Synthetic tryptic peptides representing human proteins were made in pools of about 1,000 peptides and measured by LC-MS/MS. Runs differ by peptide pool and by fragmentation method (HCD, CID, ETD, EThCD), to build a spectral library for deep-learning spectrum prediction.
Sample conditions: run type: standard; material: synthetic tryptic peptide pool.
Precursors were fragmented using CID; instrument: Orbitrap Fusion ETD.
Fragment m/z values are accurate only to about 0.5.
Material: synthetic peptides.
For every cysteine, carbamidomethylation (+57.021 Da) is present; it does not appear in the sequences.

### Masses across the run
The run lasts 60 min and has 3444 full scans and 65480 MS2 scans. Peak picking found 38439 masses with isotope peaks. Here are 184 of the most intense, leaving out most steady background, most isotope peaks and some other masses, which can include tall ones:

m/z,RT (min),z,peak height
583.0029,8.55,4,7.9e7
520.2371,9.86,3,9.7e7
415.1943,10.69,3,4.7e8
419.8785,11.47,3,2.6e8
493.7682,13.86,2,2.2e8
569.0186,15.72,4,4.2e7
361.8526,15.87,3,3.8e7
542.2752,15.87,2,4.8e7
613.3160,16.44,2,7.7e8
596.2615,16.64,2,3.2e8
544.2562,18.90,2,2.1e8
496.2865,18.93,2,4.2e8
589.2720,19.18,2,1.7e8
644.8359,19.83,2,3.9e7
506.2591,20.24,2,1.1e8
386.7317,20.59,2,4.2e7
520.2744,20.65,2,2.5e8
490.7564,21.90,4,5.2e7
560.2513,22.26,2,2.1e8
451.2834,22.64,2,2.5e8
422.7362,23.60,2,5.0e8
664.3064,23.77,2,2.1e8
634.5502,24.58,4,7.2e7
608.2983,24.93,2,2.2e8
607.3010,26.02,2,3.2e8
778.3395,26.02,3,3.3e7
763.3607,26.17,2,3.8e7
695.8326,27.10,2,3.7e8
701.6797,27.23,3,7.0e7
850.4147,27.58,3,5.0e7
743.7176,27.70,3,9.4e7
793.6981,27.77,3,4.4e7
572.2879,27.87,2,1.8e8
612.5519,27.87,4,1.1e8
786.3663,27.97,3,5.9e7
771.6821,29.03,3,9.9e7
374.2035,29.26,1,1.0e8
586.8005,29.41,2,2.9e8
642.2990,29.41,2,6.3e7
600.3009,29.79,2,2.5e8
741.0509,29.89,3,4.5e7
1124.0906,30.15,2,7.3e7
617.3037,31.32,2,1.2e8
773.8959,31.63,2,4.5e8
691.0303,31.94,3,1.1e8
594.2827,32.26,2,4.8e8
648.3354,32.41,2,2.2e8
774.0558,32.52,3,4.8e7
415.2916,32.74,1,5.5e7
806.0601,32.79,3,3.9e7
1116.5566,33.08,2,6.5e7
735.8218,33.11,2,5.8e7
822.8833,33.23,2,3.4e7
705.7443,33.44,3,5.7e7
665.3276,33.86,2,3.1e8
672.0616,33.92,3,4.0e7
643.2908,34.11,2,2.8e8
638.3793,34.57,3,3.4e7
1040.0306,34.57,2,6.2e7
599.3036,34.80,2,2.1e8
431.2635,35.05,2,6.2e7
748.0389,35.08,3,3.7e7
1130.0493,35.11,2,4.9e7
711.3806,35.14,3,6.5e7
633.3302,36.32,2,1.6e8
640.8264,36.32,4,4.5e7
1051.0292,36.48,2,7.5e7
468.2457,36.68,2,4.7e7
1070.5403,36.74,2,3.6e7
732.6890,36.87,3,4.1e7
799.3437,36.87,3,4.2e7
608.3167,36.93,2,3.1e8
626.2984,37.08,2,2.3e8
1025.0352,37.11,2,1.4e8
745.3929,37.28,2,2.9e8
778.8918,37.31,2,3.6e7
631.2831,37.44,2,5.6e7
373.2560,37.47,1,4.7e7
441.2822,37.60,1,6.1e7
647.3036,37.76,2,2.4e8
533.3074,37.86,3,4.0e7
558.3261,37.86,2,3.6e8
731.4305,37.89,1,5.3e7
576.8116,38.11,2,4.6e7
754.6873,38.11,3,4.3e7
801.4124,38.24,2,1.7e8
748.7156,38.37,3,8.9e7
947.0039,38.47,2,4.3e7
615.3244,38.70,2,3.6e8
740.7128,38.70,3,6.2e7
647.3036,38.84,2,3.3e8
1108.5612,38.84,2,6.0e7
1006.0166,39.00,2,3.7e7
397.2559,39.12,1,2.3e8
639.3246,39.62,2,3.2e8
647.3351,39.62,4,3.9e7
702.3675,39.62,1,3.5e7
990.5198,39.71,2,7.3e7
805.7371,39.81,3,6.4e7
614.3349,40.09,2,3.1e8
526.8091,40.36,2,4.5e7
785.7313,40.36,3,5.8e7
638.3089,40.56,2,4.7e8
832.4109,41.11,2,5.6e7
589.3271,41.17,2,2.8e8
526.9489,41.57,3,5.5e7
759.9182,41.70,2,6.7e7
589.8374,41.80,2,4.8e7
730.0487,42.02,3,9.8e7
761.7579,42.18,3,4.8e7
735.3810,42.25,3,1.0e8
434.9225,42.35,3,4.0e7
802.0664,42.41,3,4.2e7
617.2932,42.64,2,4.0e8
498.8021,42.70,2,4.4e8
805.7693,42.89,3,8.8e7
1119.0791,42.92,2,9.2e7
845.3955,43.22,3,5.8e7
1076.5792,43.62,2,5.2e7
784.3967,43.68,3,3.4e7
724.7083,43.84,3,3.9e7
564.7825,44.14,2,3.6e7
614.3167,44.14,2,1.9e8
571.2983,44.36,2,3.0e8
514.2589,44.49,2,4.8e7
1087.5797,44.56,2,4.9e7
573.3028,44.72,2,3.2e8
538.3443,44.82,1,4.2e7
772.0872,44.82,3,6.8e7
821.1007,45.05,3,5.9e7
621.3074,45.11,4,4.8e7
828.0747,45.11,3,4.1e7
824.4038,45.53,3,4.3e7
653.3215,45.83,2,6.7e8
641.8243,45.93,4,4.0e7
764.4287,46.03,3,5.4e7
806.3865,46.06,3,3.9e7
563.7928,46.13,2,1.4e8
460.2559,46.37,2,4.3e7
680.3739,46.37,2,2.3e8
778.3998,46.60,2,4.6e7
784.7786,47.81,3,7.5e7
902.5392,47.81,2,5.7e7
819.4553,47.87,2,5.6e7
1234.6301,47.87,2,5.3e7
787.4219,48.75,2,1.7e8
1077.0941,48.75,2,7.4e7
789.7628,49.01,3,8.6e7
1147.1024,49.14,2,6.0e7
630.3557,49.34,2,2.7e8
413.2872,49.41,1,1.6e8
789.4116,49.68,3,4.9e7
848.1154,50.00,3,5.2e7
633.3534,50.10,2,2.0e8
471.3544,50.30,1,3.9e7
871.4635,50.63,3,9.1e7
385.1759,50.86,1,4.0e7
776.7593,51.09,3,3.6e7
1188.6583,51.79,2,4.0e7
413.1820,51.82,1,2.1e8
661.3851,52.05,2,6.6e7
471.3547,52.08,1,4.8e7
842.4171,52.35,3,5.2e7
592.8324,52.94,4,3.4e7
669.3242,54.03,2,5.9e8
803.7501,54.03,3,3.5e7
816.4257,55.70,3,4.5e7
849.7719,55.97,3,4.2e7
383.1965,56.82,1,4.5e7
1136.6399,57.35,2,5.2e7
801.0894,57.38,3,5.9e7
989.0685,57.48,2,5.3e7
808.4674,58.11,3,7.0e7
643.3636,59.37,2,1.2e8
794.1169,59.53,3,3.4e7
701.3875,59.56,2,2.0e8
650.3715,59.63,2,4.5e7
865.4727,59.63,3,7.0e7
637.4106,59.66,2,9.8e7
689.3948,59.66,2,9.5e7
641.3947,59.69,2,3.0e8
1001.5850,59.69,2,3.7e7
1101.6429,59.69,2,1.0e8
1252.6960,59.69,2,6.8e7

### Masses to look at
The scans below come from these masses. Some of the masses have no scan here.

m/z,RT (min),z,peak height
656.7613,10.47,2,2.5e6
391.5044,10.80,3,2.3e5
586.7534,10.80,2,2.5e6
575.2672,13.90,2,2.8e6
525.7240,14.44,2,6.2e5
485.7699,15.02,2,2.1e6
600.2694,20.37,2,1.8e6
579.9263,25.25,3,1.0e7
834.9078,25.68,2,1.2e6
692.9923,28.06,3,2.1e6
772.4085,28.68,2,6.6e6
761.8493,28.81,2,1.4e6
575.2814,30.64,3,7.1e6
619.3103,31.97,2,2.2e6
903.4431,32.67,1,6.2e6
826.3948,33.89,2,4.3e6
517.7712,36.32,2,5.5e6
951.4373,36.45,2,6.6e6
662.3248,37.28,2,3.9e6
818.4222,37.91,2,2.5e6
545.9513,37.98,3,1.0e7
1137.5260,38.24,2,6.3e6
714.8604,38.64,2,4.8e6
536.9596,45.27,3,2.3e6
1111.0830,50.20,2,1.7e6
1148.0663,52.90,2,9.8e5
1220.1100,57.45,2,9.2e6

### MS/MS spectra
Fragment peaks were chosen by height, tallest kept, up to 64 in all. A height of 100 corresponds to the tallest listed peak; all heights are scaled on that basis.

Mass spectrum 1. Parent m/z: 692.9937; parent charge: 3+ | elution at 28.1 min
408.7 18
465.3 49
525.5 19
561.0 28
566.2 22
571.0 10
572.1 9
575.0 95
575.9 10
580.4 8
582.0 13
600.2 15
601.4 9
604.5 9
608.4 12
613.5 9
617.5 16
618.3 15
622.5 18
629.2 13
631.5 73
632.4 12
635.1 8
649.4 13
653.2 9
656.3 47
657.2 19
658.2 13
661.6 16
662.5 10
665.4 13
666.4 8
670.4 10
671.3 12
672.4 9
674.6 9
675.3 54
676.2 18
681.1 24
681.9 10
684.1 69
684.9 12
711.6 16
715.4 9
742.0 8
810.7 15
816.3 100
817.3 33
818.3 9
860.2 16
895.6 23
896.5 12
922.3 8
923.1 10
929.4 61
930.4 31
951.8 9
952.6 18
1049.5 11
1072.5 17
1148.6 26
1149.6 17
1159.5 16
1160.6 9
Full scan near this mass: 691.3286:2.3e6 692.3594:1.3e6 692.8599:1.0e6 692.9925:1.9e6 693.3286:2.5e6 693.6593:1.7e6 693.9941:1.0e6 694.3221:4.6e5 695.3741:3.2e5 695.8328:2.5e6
Sequences that fit:
#1 SSLAVHPAGDNVICGSYDSK: 99%
Interpreted peaks: 816.3 is y7, 575.0 is b12(2+), 631.5 is b13(2+), 929.4 is y8, 465.3 is y8(2+), 656.3 is y6, 817.3 is y7 iso1, 930.4 is y8 iso1, 1148.6 is b12, 895.6 is y17(2+), 525.5 is b11(2+), 657.2 is y6 iso1, 1149.6 is b12 iso1, 860.2 is y16(2+), 711.6 is b14(2+), 810.7 is y15(2+), 629.2 is y11(2+) or y18-H2O(3+), 1049.5 is b11, 742.0 is y14(2+), 635.1 is y18(3+)

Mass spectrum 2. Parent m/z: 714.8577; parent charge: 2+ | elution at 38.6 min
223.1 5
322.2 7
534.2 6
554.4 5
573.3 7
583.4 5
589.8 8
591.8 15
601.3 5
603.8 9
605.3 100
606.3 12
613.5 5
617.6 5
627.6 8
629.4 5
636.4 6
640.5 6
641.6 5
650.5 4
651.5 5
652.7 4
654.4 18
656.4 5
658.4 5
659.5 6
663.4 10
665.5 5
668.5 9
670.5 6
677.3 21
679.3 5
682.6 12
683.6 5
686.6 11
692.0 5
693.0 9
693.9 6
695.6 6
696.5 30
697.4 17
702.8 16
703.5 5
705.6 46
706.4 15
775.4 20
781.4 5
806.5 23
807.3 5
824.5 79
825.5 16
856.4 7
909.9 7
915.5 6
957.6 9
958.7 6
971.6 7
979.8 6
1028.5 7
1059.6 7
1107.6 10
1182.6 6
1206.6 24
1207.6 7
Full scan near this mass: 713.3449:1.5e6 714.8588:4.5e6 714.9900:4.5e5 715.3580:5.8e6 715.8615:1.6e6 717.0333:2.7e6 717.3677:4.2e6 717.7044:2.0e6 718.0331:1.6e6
Sequences that fit:
#1 IGETGPVGLPGEVGM[Oxidation]: 90%
Interpreted peaks: 605.3 is y6, 824.5 is b9, 705.6 is p-H2O(2+), 1206.6 is b13, 806.5 is b9-H2O, 775.4 is y8, 654.4 is b7, 825.5 is b9 iso1, 606.3 is y6 iso1, 1107.6 is b12, 971.6 is y10, 1028.5 is y11, 1207.6 is b13 iso1, 856.4 is y9-H2O, 322.2 is y3, 636.4 is b7-H2O, 223.1 is y2, 807.3 is b9-H2O iso1

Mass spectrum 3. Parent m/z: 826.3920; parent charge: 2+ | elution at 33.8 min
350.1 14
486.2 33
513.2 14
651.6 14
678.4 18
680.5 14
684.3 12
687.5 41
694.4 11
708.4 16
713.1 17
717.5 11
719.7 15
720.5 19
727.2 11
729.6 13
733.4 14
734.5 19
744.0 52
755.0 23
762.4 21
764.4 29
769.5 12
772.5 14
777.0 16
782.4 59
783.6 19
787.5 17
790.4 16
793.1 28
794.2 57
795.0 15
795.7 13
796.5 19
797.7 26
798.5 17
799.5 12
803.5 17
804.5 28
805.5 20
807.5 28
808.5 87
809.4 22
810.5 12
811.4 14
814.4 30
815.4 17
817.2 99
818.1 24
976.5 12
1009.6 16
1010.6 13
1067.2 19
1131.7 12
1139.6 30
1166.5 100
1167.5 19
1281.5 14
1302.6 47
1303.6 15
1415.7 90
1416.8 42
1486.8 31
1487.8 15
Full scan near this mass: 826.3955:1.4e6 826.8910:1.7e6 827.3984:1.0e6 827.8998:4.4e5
Sequences that fit:
#1 ISGLDPHQQYYIAM[Oxidation]: 99%
Interpreted peaks: 1166.5 is y9, 817.2 is p-H2O(2+), 1415.7 is b12, 744.0 is b13(2+), 1302.6 is b11, 1416.8 is b12 iso1, 486.2 is b5, 1486.8 is b13, 1139.6 is b10, 804.5 is y6, 1167.5 is y9 iso1, 720.5 is b7, 708.4 is b12(2+), 1303.6 is b11 iso1, 1487.8 is b13 iso1, 513.2 is y4, 1281.5 is y10, 350.1 is y3, 976.5 is b9

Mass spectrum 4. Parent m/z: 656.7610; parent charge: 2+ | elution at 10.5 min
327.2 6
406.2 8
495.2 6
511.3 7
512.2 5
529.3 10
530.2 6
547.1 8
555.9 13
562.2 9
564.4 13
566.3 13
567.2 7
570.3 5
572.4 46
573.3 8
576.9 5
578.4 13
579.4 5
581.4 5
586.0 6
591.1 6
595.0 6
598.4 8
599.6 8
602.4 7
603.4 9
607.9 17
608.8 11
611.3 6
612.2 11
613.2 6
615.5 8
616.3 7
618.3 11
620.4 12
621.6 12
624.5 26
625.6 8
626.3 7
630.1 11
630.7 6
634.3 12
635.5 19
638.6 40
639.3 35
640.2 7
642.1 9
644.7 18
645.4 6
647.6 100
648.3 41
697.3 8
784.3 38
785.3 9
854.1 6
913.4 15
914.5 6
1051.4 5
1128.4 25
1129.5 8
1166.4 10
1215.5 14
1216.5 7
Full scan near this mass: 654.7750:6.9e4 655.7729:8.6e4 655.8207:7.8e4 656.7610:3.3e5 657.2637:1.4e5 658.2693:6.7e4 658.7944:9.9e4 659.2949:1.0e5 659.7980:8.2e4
Sequences that fit:
#1 PSSQESMCSGDK: 99%
Interpreted peaks: 647.6 is p-H2O(2+), 784.3 is y7, 1128.4 is y10, 913.4 is y8, 1215.5 is y11, 555.9 is y10-H2O(2+), 566.3 is y5, 1166.4 is b11, 529.3 is b5, 785.3 is y7 iso1, 697.3 is y6, 406.2 is y4, 1129.5 is y10 iso1, 511.3 is b5-H2O, 616.3 is b6, 1216.5 is y11 iso1, 914.5 is y8 iso1, 1051.4 is b10

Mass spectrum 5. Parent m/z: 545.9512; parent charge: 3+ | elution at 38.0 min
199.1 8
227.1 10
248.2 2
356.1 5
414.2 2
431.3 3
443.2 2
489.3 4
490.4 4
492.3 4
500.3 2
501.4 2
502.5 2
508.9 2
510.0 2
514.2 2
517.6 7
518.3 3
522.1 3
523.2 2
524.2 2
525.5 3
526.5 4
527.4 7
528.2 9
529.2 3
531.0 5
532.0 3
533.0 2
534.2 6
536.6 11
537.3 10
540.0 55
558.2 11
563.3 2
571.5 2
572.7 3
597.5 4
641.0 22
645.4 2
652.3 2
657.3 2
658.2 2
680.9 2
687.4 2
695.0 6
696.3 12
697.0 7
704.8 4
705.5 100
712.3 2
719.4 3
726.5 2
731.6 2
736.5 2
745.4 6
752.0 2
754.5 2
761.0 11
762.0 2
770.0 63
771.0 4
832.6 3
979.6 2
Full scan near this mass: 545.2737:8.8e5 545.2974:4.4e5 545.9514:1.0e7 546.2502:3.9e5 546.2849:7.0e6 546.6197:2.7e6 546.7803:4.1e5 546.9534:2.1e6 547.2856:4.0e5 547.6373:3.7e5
Sequences that fit:
#1 PEESDVFLRAPFTK: 99%
Interpreted peaks: 705.5 is y12(2+), 770.0 is y13(2+), 641.0 is y11(2+), 696.3 is y12-H2O(2+), 558.2 is b5, 761.0 is y13-H2O(2+), 227.1 is b2, 528.2 is b9-H2O(2+), 199.1 is a2, 745.4 is b13(2+), 695.0 is b12(2+), 356.1 is b3, 492.3 is y4, 597.5 is y10(2+), 490.4 is y8(2+), 832.6 is y7, 719.4 is y6, 572.7 is b10(2+), 443.2 is b4, 563.3 is y5, 657.3 is b6, 979.6 is y8

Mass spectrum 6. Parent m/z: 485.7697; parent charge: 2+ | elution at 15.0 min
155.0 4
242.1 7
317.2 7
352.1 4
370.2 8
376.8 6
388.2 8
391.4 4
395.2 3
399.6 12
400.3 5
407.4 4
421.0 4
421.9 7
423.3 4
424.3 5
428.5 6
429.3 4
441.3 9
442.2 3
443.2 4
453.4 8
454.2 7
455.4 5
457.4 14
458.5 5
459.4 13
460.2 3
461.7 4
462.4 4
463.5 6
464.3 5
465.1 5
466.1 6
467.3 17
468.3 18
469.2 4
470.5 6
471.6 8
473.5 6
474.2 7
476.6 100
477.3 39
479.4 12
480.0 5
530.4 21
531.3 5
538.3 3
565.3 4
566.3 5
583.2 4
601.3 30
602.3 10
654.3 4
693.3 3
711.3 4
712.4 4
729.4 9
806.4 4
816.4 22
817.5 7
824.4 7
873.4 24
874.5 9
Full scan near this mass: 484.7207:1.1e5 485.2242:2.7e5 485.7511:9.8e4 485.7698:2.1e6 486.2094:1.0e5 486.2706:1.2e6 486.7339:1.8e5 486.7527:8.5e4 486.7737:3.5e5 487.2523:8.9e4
Sequences that fit:
#1 PGSQAAAAGLK: 99%
Interpreted peaks: 476.6 is p-H2O(2+), 601.3 is y7, 873.4 is y10, 816.4 is y9, 530.4 is y6, 459.4 is y5, 602.3 is y7 iso1, 441.3 is b5, 874.5 is y10 iso1, 729.4 is y8, 370.2 is b4, 388.2 is y4, 817.5 is y9 iso1, 242.1 is b3, 824.4 is b10, 317.2 is y3, 531.3 is y6 iso1, 566.3 is b7-NH3, 424.3 is b5-NH3, 583.2 is b7, 155.0 is b2, 352.1 is b4-H2O, 711.3 is b9, 565.3 is b7-H2O, 806.4 is b10-H2O, 423.3 is b5-H2O, 654.3 is b8, 693.3 is b9-H2O, 460.2 is y5 iso1

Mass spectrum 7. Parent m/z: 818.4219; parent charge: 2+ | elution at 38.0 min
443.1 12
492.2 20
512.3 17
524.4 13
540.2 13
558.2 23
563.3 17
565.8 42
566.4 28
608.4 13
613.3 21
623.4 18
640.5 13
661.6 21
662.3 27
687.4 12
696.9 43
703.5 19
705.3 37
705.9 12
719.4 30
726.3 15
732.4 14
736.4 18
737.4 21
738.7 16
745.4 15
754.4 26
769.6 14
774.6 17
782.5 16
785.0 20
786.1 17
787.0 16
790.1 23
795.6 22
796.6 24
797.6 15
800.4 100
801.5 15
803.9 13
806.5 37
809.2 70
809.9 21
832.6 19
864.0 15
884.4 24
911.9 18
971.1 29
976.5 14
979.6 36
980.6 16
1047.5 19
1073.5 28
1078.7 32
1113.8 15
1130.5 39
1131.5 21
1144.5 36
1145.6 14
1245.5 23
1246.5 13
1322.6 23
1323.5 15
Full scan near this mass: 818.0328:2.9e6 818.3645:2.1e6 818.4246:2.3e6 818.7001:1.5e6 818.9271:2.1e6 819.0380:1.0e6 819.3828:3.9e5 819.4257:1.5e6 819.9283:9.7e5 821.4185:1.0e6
The same neutral mass as scan 5, at another charge and at about the same time. Shared peaks include that scan's b4, b5, y4, y5, y6, y7, y8 and y12(2+).
Sequences that fit:
#1 PEESDVFLRAPFTK: 99%
Interpreted peaks: 809.2 is p-H2O(2+), 705.3 is y12(2+), 979.6 is y8, 1144.5 is b10, 1078.7 is y9, 719.4 is y6, 1073.5 is b9, 558.2 is b5, 492.2 is y4, 832.6 is y7, 563.3 is y5, 980.6 is y8 iso1, 1145.6 is b10 iso1, 540.2 is b5-H2O, 443.1 is b4

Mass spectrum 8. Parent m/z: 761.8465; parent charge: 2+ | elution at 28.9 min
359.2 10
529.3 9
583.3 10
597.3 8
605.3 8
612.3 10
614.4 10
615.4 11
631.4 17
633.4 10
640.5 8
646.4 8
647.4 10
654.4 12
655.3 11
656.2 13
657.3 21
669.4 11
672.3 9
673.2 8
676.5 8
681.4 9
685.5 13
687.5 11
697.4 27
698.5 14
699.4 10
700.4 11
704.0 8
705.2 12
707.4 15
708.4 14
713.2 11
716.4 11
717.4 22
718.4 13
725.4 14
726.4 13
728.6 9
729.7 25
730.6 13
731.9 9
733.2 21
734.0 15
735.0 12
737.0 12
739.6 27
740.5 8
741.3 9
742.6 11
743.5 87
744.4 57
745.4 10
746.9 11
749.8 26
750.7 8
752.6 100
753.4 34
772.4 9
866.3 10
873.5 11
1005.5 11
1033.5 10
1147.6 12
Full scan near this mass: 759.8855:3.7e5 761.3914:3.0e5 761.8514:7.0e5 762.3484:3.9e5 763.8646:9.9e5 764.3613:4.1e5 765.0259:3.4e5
Sequences that fit:
#1 PDYNCTDQGLLAR: 90%
Interpreted peaks: 752.6 is p-H2O(2+), 657.3 is y6, 733.2 is b6-H2O, 1147.6 is y10, 873.5 is y8, 1033.5 is y9, 359.2 is y3, 866.3 is b7, 772.4 is y7, 529.3 is y5

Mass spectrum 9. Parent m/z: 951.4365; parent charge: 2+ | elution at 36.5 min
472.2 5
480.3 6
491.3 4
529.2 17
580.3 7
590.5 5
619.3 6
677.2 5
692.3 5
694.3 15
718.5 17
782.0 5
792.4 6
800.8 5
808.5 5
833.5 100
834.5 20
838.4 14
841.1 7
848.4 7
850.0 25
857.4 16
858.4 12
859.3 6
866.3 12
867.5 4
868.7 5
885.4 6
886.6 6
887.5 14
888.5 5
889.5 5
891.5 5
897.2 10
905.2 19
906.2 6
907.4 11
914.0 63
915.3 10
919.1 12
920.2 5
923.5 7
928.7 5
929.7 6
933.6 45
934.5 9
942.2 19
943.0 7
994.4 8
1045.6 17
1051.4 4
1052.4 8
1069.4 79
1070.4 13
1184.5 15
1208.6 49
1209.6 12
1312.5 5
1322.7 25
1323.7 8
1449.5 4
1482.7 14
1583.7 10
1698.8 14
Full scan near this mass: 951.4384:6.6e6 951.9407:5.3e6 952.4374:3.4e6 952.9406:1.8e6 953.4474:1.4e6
Sequences that fit:
#1 LLLLHGADPDYNCTDQG: 99%
Interpreted peaks: 833.5 is b8, 1069.4 is y9, 914.0 is b16(2+), 1208.6 is b11, 850.0 is b15(2+), 1322.7 is b12, 834.5 is b8 iso1, 942.2 is p-H2O(2+), 1045.6 is b10, 718.5 is b7, 857.4 is y7, 694.3 is y6, 1184.5 is y10, 838.4 is y15(2+), 1482.7 is b13, 1698.8 is b15, 1070.4 is y9 iso1, 1209.6 is b11 iso1, 1583.7 is b14, 1323.7 is b12 iso1, 1052.4 is y9-NH3, 580.3 is y5, 792.4 is b14(2+), 590.5 is b5, 782.0 is y14(2+), 1312.5 is y12, 677.2 is y6-NH3, 1051.4 is y9-H2O, 1449.5 is y13

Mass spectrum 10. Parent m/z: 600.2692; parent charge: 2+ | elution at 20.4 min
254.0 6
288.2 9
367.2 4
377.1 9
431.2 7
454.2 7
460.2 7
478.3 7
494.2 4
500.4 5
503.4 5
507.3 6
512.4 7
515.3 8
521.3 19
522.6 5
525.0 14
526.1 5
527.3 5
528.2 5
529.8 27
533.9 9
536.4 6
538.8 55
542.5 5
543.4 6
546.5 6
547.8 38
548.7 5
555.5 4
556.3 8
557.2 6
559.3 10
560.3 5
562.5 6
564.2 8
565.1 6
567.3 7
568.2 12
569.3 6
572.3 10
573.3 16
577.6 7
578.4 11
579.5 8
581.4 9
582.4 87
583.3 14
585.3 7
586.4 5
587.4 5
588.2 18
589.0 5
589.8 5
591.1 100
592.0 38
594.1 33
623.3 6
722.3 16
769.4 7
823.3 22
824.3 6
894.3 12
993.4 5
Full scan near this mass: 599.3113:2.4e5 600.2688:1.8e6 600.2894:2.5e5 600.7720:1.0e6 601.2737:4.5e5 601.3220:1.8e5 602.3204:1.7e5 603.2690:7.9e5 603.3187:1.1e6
Sequences that fit:
#1 ASFATYQHSTS: 99%
Interpreted peaks: 591.1 is p-H2O(2+), 547.8 is b10(2+), 823.3 is y7, 521.3 is y9(2+), 722.3 is y6, 894.3 is y8, 559.3 is y5, 377.1 is b4, 288.2 is b3-H2O, 478.3 is b5, 460.2 is b5-H2O, 431.2 is y4, 769.4 is b7, 623.3 is b6-H2O, 824.3 is y7 iso1, 993.4 is b9

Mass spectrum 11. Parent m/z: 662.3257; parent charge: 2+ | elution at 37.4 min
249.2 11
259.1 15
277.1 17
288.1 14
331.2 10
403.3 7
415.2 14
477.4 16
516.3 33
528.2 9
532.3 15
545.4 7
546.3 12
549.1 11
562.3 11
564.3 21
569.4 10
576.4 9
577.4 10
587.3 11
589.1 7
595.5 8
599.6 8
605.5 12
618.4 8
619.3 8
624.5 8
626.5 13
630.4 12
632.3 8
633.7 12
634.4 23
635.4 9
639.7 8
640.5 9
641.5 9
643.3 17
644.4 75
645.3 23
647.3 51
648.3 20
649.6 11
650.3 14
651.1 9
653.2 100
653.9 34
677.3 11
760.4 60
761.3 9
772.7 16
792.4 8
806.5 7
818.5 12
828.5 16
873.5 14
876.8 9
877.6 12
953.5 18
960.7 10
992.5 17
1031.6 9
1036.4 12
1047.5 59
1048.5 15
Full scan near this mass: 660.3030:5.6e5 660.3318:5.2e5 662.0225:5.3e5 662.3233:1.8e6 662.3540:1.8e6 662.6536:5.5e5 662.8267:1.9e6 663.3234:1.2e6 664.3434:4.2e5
Sequences that fit:
#1 FESSLIDEDLR: 99%
Interpreted peaks: 653.2 is p-H2O(2+), 760.4 is y6, 1047.5 is y9, 647.3 is y5, 564.3 is b5, 648.3 is y5 iso1, 277.1 is b2, 532.3 is y4, 1048.5 is y9 iso1, 259.1 is b2-H2O, 288.1 is y2, 873.5 is y7, 546.3 is b5-H2O, 1036.4 is b9, 677.3 is b6, 249.2 is a2, 960.7 is y8, 761.3 is y6 iso1, 792.4 is b7, 589.1 is y10(2+), 403.3 is y3

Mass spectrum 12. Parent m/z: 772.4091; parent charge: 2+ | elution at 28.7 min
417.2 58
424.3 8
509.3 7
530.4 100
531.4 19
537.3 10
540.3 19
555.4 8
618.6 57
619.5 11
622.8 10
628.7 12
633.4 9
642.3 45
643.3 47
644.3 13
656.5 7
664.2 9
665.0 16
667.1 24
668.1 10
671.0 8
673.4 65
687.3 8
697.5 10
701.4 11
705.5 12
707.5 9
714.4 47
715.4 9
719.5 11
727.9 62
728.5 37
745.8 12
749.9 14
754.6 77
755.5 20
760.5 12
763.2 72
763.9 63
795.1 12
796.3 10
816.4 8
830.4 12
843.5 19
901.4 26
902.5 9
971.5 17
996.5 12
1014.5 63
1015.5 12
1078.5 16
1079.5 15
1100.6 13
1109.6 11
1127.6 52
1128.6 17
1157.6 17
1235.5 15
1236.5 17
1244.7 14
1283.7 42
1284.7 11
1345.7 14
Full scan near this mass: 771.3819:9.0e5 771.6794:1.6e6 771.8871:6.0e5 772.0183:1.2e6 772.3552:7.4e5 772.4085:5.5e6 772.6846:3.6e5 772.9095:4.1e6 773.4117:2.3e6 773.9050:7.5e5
Sequences that fit:
#1 VVTSGEQEAILRGNA: 99%
Interpreted peaks: 530.4 is y5, 763.2 is p-H2O(2+), 673.4 is y13(2+), 1014.5 is b10, 727.9 is b14(2+), 417.2 is y4, 1127.6 is b11, 714.4 is y7, 643.3 is y6, 642.3 is b12(2+), 1283.7 is b12, 901.4 is b9, 531.4 is y5 iso1, 843.5 is y8, 971.5 is y9, 1157.6 is y11, 1128.6 is b11 iso1, 1244.7 is y12, 1345.7 is y13, 1100.6 is y10, 644.3 is y6 iso1, 830.4 is b8, 1015.5 is b10 iso1, 996.5 is b10-H2O, 1109.6 is b11-H2O, 1284.7 is b12 iso1, 701.4 is b7, 622.8 is y12(2+), 715.4 is y7 iso1, 902.5 is b9 iso1, 671.0 is b13(2+), 555.4 is b6-H2O

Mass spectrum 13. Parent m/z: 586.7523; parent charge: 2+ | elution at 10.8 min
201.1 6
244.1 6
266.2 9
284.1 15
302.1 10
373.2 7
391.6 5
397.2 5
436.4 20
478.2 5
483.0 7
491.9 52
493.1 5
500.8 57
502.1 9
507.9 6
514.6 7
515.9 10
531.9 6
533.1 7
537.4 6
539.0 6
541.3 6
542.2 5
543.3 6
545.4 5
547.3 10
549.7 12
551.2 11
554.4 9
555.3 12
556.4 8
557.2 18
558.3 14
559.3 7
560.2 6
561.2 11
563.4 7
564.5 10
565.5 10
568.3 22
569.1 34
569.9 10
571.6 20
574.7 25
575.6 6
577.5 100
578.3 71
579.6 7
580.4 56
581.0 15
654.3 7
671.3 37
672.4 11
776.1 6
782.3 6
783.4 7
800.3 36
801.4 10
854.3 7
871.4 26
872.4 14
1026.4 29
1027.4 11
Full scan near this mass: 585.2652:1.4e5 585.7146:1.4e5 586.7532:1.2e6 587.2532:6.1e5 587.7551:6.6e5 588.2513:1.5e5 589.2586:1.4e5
Sequences that fit:
#1 GDEAENCIHK: 99%
Interpreted peaks: 577.5 is p-H2O(2+), 500.8 is y8(2+), 491.9 is y8-H2O(2+), 671.3 is y5, 800.3 is y6, 1026.4 is b9, 871.4 is y7, 436.4 is y7(2+), 557.2 is y4, 284.1 is y2 or b3-H2O, 872.4 is y7 iso1, 672.4 is y5 iso1, 1027.4 is b9 iso1, 801.4 is y6 iso1, 302.1 is b3, 266.2 is y2-H2O, 502.1 is b5, 854.3 is y7-NH3, 654.3 is y5-NH3, 783.4 is y6-NH3, 373.2 is b4, 782.3 is y6-H2O, 776.1 is b7, 397.2 is y3

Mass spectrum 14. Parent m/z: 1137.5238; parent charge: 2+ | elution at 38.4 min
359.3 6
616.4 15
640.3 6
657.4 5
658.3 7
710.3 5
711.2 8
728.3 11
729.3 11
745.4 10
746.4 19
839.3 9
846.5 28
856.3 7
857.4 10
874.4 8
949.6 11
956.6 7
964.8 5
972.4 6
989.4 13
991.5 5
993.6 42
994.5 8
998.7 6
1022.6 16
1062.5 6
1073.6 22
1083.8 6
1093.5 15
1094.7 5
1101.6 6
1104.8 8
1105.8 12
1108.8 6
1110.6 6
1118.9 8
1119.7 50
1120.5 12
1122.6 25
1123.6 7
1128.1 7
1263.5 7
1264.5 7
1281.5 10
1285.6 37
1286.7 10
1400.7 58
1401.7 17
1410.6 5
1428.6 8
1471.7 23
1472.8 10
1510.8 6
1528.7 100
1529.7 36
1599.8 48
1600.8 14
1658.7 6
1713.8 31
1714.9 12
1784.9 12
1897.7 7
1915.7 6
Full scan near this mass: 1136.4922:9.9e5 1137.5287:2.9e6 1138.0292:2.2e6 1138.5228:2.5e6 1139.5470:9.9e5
Sequences that fit:
#1 TEDGSANAGADYEFTEGTVVLK: 99%
Interpreted peaks: 1528.7 is y14, 1400.7 is y12, 1599.8 is y15, 993.6 is y9, 1285.6 is y11, 1529.7 is y14 iso1, 1713.8 is y16, 846.5 is y8, 1122.6 is y10, 1471.7 is y13, 746.4 is b8, 1401.7 is y12 iso1, 1022.6 is y20(2+), 616.4 is y6, 1600.8 is y15 iso1, 989.4 is b11, 1784.9 is y17, 1714.9 is y16 iso1, 729.3 is b8-NH3, 728.3 is b8-H2O or y7-NH3, 1281.5 is b13, 857.4 is b10-NH3 or y16(2+), 1286.7 is y11 iso1, 745.4 is y7, 1472.8 is y13 iso1, 874.4 is b10, 1428.6 is b14, 994.5 is y9 iso1, 1263.5 is b13-H2O, 856.3 is b10-H2O, 1123.6 is y10 iso1, 1897.7 is b19-H2O, 658.3 is b7-NH3, 1915.7 is b19, 972.4 is b11-NH3, 1658.7 is b16, 1510.8 is y14-H2O, 359.3 is y3, 1410.6 is b14-H2O, 657.4 is b7-H2O

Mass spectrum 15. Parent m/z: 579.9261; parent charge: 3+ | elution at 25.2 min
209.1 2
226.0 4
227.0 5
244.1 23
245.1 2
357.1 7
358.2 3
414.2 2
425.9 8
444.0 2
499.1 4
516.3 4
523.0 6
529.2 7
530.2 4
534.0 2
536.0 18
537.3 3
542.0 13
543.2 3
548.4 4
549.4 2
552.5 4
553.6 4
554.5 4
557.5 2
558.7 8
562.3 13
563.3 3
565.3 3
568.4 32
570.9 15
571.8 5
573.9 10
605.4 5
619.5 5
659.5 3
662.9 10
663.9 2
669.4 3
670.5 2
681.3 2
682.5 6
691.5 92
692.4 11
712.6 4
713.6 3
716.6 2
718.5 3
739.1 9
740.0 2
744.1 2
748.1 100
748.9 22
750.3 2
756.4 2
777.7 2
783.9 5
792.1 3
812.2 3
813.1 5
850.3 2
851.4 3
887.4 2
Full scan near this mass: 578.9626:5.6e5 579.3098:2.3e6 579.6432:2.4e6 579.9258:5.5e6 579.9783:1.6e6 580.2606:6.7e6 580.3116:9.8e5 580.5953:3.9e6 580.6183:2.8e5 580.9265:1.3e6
Sequences that fit:
#1 DQLGSSFHSHLPEM[Oxidation]H: 99%
Interpreted peaks: 748.1 is y13(2+), 691.5 is y12(2+), 244.1 is b2, 542.0 is y14(3+), 573.9 is p-H2O(3+), 662.9 is y11(2+), 739.1 is y13-H2O(2+), 357.1 is b3, 529.2 is y4, 358.2 is b3 iso1

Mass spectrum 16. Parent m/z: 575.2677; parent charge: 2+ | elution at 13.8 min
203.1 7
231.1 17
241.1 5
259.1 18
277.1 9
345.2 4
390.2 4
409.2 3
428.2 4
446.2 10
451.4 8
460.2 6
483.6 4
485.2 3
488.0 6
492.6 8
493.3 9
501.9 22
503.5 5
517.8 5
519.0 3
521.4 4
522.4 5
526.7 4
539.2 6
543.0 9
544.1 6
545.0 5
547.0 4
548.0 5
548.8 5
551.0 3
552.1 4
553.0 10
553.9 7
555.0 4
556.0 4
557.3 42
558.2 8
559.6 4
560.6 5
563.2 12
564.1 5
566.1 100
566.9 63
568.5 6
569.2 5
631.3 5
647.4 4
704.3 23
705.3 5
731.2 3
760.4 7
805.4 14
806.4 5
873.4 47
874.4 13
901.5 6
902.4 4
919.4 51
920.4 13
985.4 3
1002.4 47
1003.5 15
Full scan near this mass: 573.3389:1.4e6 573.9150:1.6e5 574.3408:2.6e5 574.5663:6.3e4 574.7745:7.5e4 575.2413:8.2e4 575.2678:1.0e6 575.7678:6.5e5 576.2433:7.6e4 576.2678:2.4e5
Sequences that fit:
#1 TENTGKEIEE: 99%
Interpreted peaks: 566.1 is p-H2O(2+), 919.4 is y8, 873.4 is b8, 1002.4 is b9, 704.3 is y6, 501.9 is b9(2+), 259.1 is y2-H2O, 231.1 is b2, 1003.5 is b9 iso1, 805.4 is y7, 920.4 is y8 iso1, 874.4 is b8 iso1, 446.2 is b4, 277.1 is y2, 203.1 is a2, 760.4 is b7, 460.2 is y8(2+), 901.5 is y8-H2O, 705.3 is y6 iso1, 631.3 is b6, 806.4 is y7 iso1, 647.4 is y5, 345.2 is b3, 390.2 is y3, 428.2 is b4-H2O, 985.4 is b9-NH3, 485.2 is b5-H2O

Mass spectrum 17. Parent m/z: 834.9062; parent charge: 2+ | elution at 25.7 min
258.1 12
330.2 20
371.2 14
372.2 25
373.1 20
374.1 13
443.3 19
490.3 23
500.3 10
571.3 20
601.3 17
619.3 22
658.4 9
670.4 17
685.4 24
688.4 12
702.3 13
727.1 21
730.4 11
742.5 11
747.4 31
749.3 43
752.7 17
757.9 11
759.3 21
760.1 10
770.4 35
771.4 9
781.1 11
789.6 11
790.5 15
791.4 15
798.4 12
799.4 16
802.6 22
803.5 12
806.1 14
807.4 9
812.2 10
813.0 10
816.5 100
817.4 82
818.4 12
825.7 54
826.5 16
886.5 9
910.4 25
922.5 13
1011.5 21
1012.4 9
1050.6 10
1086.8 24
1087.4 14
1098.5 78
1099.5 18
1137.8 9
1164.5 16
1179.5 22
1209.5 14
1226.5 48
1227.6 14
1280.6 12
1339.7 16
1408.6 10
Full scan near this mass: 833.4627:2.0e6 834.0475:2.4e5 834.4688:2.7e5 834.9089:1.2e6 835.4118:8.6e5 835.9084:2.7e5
Sequences that fit:
#1 SEIIQSTYQETQNK: 99%
Interpreted peaks: 1098.5 is y9, 825.7 is p-H2O(2+), 1226.5 is y10, 747.4 is y6, 910.4 is y7, 372.2 is y3-NH3, 490.3 is y4, 1179.5 is b10, 619.3 is y5, 727.1 is y12(2+), 1011.5 is y8, 759.3 is b7, 330.2 is b3, 571.3 is b5, 443.3 is b4, 1099.5 is y9 iso1, 601.3 is y5-H2O, 670.4 is y11(2+), 1339.7 is y11, 791.4 is y13(2+), 371.2 is y3-H2O, 1209.5 is y10-NH3, 1227.6 is y10 iso1, 922.5 is b8, 1280.6 is b11, 1050.6 is b9, 760.1 is b7 iso1, 1408.6 is b12, 1012.4 is y8 iso1, 658.4 is b6

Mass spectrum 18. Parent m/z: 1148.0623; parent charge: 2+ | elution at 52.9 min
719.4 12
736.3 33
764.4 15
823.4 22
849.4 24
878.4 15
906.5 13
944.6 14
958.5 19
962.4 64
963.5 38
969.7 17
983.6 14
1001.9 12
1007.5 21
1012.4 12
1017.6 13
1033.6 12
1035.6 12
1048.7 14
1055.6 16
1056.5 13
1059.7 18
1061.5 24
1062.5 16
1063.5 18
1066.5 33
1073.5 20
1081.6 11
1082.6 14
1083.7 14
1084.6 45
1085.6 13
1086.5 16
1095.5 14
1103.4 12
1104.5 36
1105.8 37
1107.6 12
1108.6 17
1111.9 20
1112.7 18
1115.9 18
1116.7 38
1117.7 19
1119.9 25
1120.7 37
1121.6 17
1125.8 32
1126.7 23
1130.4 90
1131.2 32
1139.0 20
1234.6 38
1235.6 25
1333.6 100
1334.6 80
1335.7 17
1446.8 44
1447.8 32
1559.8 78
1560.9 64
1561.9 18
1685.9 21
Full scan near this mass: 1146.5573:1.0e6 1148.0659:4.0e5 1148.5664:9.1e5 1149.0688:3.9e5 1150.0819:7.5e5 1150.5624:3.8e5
Sequences that fit:
#1 NAIHELEAENLVLIDQLSNC: 90%
Interpreted peaks: 1333.6 is b12, 1334.6 is b12 iso1, 1559.8 is b14, 1560.9 is b14 iso1, 962.4 is y8, 1446.8 is b13, 963.5 is y8 iso1, 1234.6 is b11, 1104.5 is b10-NH3, 736.3 is y6, 1447.8 is b13 iso1, 1235.6 is b11 iso1, 849.4 is y7, 1061.5 is y9, 1007.5 is b9, 1139.0 is p-H2O(2+), 958.5 is b17(2+), 1062.5 is y9 iso1, 1055.6 is y18(2+), 878.4 is b8

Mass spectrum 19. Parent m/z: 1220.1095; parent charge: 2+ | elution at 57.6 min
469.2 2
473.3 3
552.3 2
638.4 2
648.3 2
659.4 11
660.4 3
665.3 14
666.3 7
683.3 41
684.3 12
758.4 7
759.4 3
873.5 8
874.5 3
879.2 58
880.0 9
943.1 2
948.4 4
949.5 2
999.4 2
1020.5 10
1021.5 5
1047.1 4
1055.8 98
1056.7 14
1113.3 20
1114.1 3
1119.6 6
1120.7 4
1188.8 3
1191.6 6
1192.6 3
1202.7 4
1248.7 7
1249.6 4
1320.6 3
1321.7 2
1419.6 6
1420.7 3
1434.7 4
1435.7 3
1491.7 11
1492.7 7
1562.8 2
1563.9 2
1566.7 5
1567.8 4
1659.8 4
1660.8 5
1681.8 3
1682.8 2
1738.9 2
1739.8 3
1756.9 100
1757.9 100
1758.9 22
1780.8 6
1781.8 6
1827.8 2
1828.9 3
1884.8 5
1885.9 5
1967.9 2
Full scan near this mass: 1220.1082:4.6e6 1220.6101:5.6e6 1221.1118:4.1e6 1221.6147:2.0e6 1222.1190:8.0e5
Sequences that fit:
#1 TLDPQGAPPAGWEVFDVWQGLR: 99%
Interpreted peaks: 1757.9 is y15 iso1, 1756.9 is y15, 1055.8 is y19(2+), 879.2 is y15(2+), 683.3 is b7, 1113.3 is y20(2+), 665.3 is b7-H2O, 684.3 is b7 iso1, 1491.7 is y12, 659.4 is y5, 1020.5 is y8, 873.5 is y7, 1492.7 is y12 iso1, 1248.7 is y10, 758.4 is y6, 1119.6 is y9, 1780.8 is b17, 1191.6 is b12, 1419.6 is b14, 1781.8 is b17 iso1, 1021.5 is y8 iso1, 1884.8 is y17, 1885.9 is y17 iso1, 1566.7 is b15, 1660.8 is y14 iso1, 1659.8 is y14, 1249.6 is y10 iso1, 948.4 is b10, 1567.8 is b15 iso1, 1120.7 is y9 iso1, 1434.7 is y11, 1192.6 is b12 iso1, 1420.7 is b14 iso1, 874.5 is y7 iso1, 1320.6 is b13, 1435.7 is y11 iso1, 759.4 is y6 iso1, 1828.9 is y16 iso1, 660.4 is y5 iso1, 473.3 is y4, 1681.8 is b16, 1739.8 is y15-NH3, 943.1 is y17(2+), 1563.9 is y13 iso1, 1562.8 is y13, 1682.8 is b16 iso1, 1827.8 is y16, 949.5 is b10 iso1, 1738.9 is y15-H2O, 1321.7 is b13 iso1

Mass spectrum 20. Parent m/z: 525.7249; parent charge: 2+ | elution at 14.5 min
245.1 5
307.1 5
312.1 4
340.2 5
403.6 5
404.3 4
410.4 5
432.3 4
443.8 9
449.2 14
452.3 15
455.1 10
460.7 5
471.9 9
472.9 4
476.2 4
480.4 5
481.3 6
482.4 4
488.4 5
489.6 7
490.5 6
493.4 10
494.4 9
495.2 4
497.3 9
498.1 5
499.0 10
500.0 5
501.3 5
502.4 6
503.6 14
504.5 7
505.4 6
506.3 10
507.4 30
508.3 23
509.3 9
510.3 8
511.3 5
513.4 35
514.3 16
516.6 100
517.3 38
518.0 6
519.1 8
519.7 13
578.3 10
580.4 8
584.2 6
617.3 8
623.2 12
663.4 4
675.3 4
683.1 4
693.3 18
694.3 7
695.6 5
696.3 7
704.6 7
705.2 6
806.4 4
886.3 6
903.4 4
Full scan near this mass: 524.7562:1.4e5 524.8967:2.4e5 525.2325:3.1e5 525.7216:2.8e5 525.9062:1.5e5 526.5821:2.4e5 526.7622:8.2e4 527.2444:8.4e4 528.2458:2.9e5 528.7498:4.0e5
Sequences that fit:
#1 EDIDECAAK: 99%
Interpreted peaks: 516.6 is p-H2O(2+), 693.3 is y6, 452.3 is y8-H2O(2+), 449.2 is y4, 455.1 is b4-H2O, 578.3 is y5, 694.3 is y6 iso1, 886.3 is b8-H2O, 584.2 is b5-H2O, 340.2 is b3-H2O, 245.1 is b2, 806.4 is y7, 432.3 is y4-NH3, 675.3 is y6-H2O, 903.4 is y8-H2O

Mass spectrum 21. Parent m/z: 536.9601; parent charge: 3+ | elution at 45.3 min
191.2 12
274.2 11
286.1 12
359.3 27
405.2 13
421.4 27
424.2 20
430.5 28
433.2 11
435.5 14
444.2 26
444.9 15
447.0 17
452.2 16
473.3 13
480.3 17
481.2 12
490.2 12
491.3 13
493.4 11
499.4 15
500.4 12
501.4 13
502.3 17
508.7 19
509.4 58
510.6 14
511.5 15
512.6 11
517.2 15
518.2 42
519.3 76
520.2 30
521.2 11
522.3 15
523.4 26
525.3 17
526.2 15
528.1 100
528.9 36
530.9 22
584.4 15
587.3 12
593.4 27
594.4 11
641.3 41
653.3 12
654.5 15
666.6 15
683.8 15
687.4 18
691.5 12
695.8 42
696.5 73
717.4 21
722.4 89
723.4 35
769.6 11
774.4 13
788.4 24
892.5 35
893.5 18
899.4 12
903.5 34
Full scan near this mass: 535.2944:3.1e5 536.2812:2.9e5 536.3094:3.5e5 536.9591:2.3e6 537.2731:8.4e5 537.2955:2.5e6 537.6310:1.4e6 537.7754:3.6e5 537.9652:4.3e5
Sequences that fit:
#1 AFKELQGLEDFIAK: 99%
Interpreted peaks: 722.4 is y6, 695.8 is y12(2+), 892.5 is y8, 723.4 is y6 iso1, 593.4 is y5, 359.3 is b6(2+), 444.2 is b8(2+), 717.4 is b6, 508.7 is b9(2+), 893.5 is y8 iso1, 447.0 is y8(2+), 774.4 is b7, 191.2 is a2, 769.6 is y13(2+), 594.4 is y5 iso1

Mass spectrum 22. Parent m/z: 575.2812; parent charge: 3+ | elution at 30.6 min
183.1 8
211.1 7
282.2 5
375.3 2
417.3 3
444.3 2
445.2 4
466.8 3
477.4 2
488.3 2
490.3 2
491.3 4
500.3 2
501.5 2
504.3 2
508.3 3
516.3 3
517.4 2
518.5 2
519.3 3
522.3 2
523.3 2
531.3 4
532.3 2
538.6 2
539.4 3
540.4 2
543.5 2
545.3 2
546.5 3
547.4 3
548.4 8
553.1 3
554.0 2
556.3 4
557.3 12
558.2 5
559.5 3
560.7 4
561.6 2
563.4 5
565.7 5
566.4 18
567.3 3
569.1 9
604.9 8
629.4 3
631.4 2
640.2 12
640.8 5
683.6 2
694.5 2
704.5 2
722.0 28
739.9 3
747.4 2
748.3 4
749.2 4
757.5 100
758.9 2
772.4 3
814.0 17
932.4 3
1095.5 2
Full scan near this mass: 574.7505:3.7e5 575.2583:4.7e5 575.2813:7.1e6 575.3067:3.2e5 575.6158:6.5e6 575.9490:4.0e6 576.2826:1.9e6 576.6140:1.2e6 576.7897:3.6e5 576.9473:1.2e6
Sequences that fit:
#1 PLAYALYCGHTACVK: 99%
Interpreted peaks: 757.5 is y13(2+), 722.0 is y12(2+), 814.0 is y14(2+), 640.2 is y11(2+), 569.1 is p-H2O(3+), 604.9 is y10(2+), 548.4 is y9(2+), 183.1 is a2, 211.1 is b2, 282.2 is b3, 445.2 is b4, 772.4 is y7, 516.3 is b5, 629.4 is b6, 932.4 is y8, 739.9 is b13(2+), 466.8 is y8(2+), 1095.5 is y9

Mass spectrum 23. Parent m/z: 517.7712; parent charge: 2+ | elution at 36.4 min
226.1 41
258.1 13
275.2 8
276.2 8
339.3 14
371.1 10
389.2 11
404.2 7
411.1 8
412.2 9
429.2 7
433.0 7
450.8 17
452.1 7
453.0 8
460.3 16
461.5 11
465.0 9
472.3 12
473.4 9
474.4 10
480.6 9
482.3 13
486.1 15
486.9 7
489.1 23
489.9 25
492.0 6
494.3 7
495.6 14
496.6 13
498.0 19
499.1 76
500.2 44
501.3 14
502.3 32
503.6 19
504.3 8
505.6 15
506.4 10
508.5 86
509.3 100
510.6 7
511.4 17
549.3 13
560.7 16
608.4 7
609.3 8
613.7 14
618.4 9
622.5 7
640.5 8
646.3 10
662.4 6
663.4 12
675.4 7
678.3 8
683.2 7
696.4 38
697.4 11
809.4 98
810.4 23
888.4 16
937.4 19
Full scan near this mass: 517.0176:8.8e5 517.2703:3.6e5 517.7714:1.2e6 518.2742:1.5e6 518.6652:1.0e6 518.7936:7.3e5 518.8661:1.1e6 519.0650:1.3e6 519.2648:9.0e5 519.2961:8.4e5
Sequences that fit:
#1 PQLFCLEK: 99%
Interpreted peaks: 809.4 is y6, 508.5 is p-H2O(2+), 226.1 is b2, 696.4 is y5, 810.4 is y6 iso1, 937.4 is y7, 888.4 is b7, 339.3 is b3, 549.3 is y4, 697.4 is y5 iso1, 389.2 is y3, 646.3 is b5, 678.3 is y5-H2O, 275.2 is y4(2+)

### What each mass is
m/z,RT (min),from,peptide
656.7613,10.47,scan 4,PSSQESMCSGDK
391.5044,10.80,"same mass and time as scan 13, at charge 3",GDEAENCIHK
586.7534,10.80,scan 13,GDEAENCIHK
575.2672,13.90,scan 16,TENTGKEIEE
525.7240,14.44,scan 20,EDIDECAAK
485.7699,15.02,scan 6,PGSQAAAAGLK
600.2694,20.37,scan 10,ASFATYQHSTS
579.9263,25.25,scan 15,DQLGSSFHSHLPEM[Oxidation]H
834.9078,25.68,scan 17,SEIIQSTYQETQNK
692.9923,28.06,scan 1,SSLAVHPAGDNVICGSYDSK
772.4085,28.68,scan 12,VVTSGEQEAILRGNA
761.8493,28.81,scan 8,PDYNCTDQGLLAR
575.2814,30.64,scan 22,PLAYALYCGHTACVK
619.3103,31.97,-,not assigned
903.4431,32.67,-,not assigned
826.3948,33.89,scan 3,ISGLDPHQQYYIAM[Oxidation]
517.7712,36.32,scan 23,PQLFCLEK
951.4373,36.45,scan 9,LLLLHGADPDYNCTDQG
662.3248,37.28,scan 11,FESSLIDEDLR
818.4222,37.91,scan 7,PEESDVFLRAPFTK
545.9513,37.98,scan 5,PEESDVFLRAPFTK
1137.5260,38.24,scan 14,TEDGSANAGADYEFTEGTVVLK
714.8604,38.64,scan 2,IGETGPVGLPGEVGM[Oxidation]
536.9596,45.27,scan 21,AFKELQGLEDFIAK
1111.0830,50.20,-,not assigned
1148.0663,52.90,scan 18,NAIHELEAENLVLIDQLSNC
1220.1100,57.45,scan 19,TLDPQGAPPAGWEVFDVWQGLR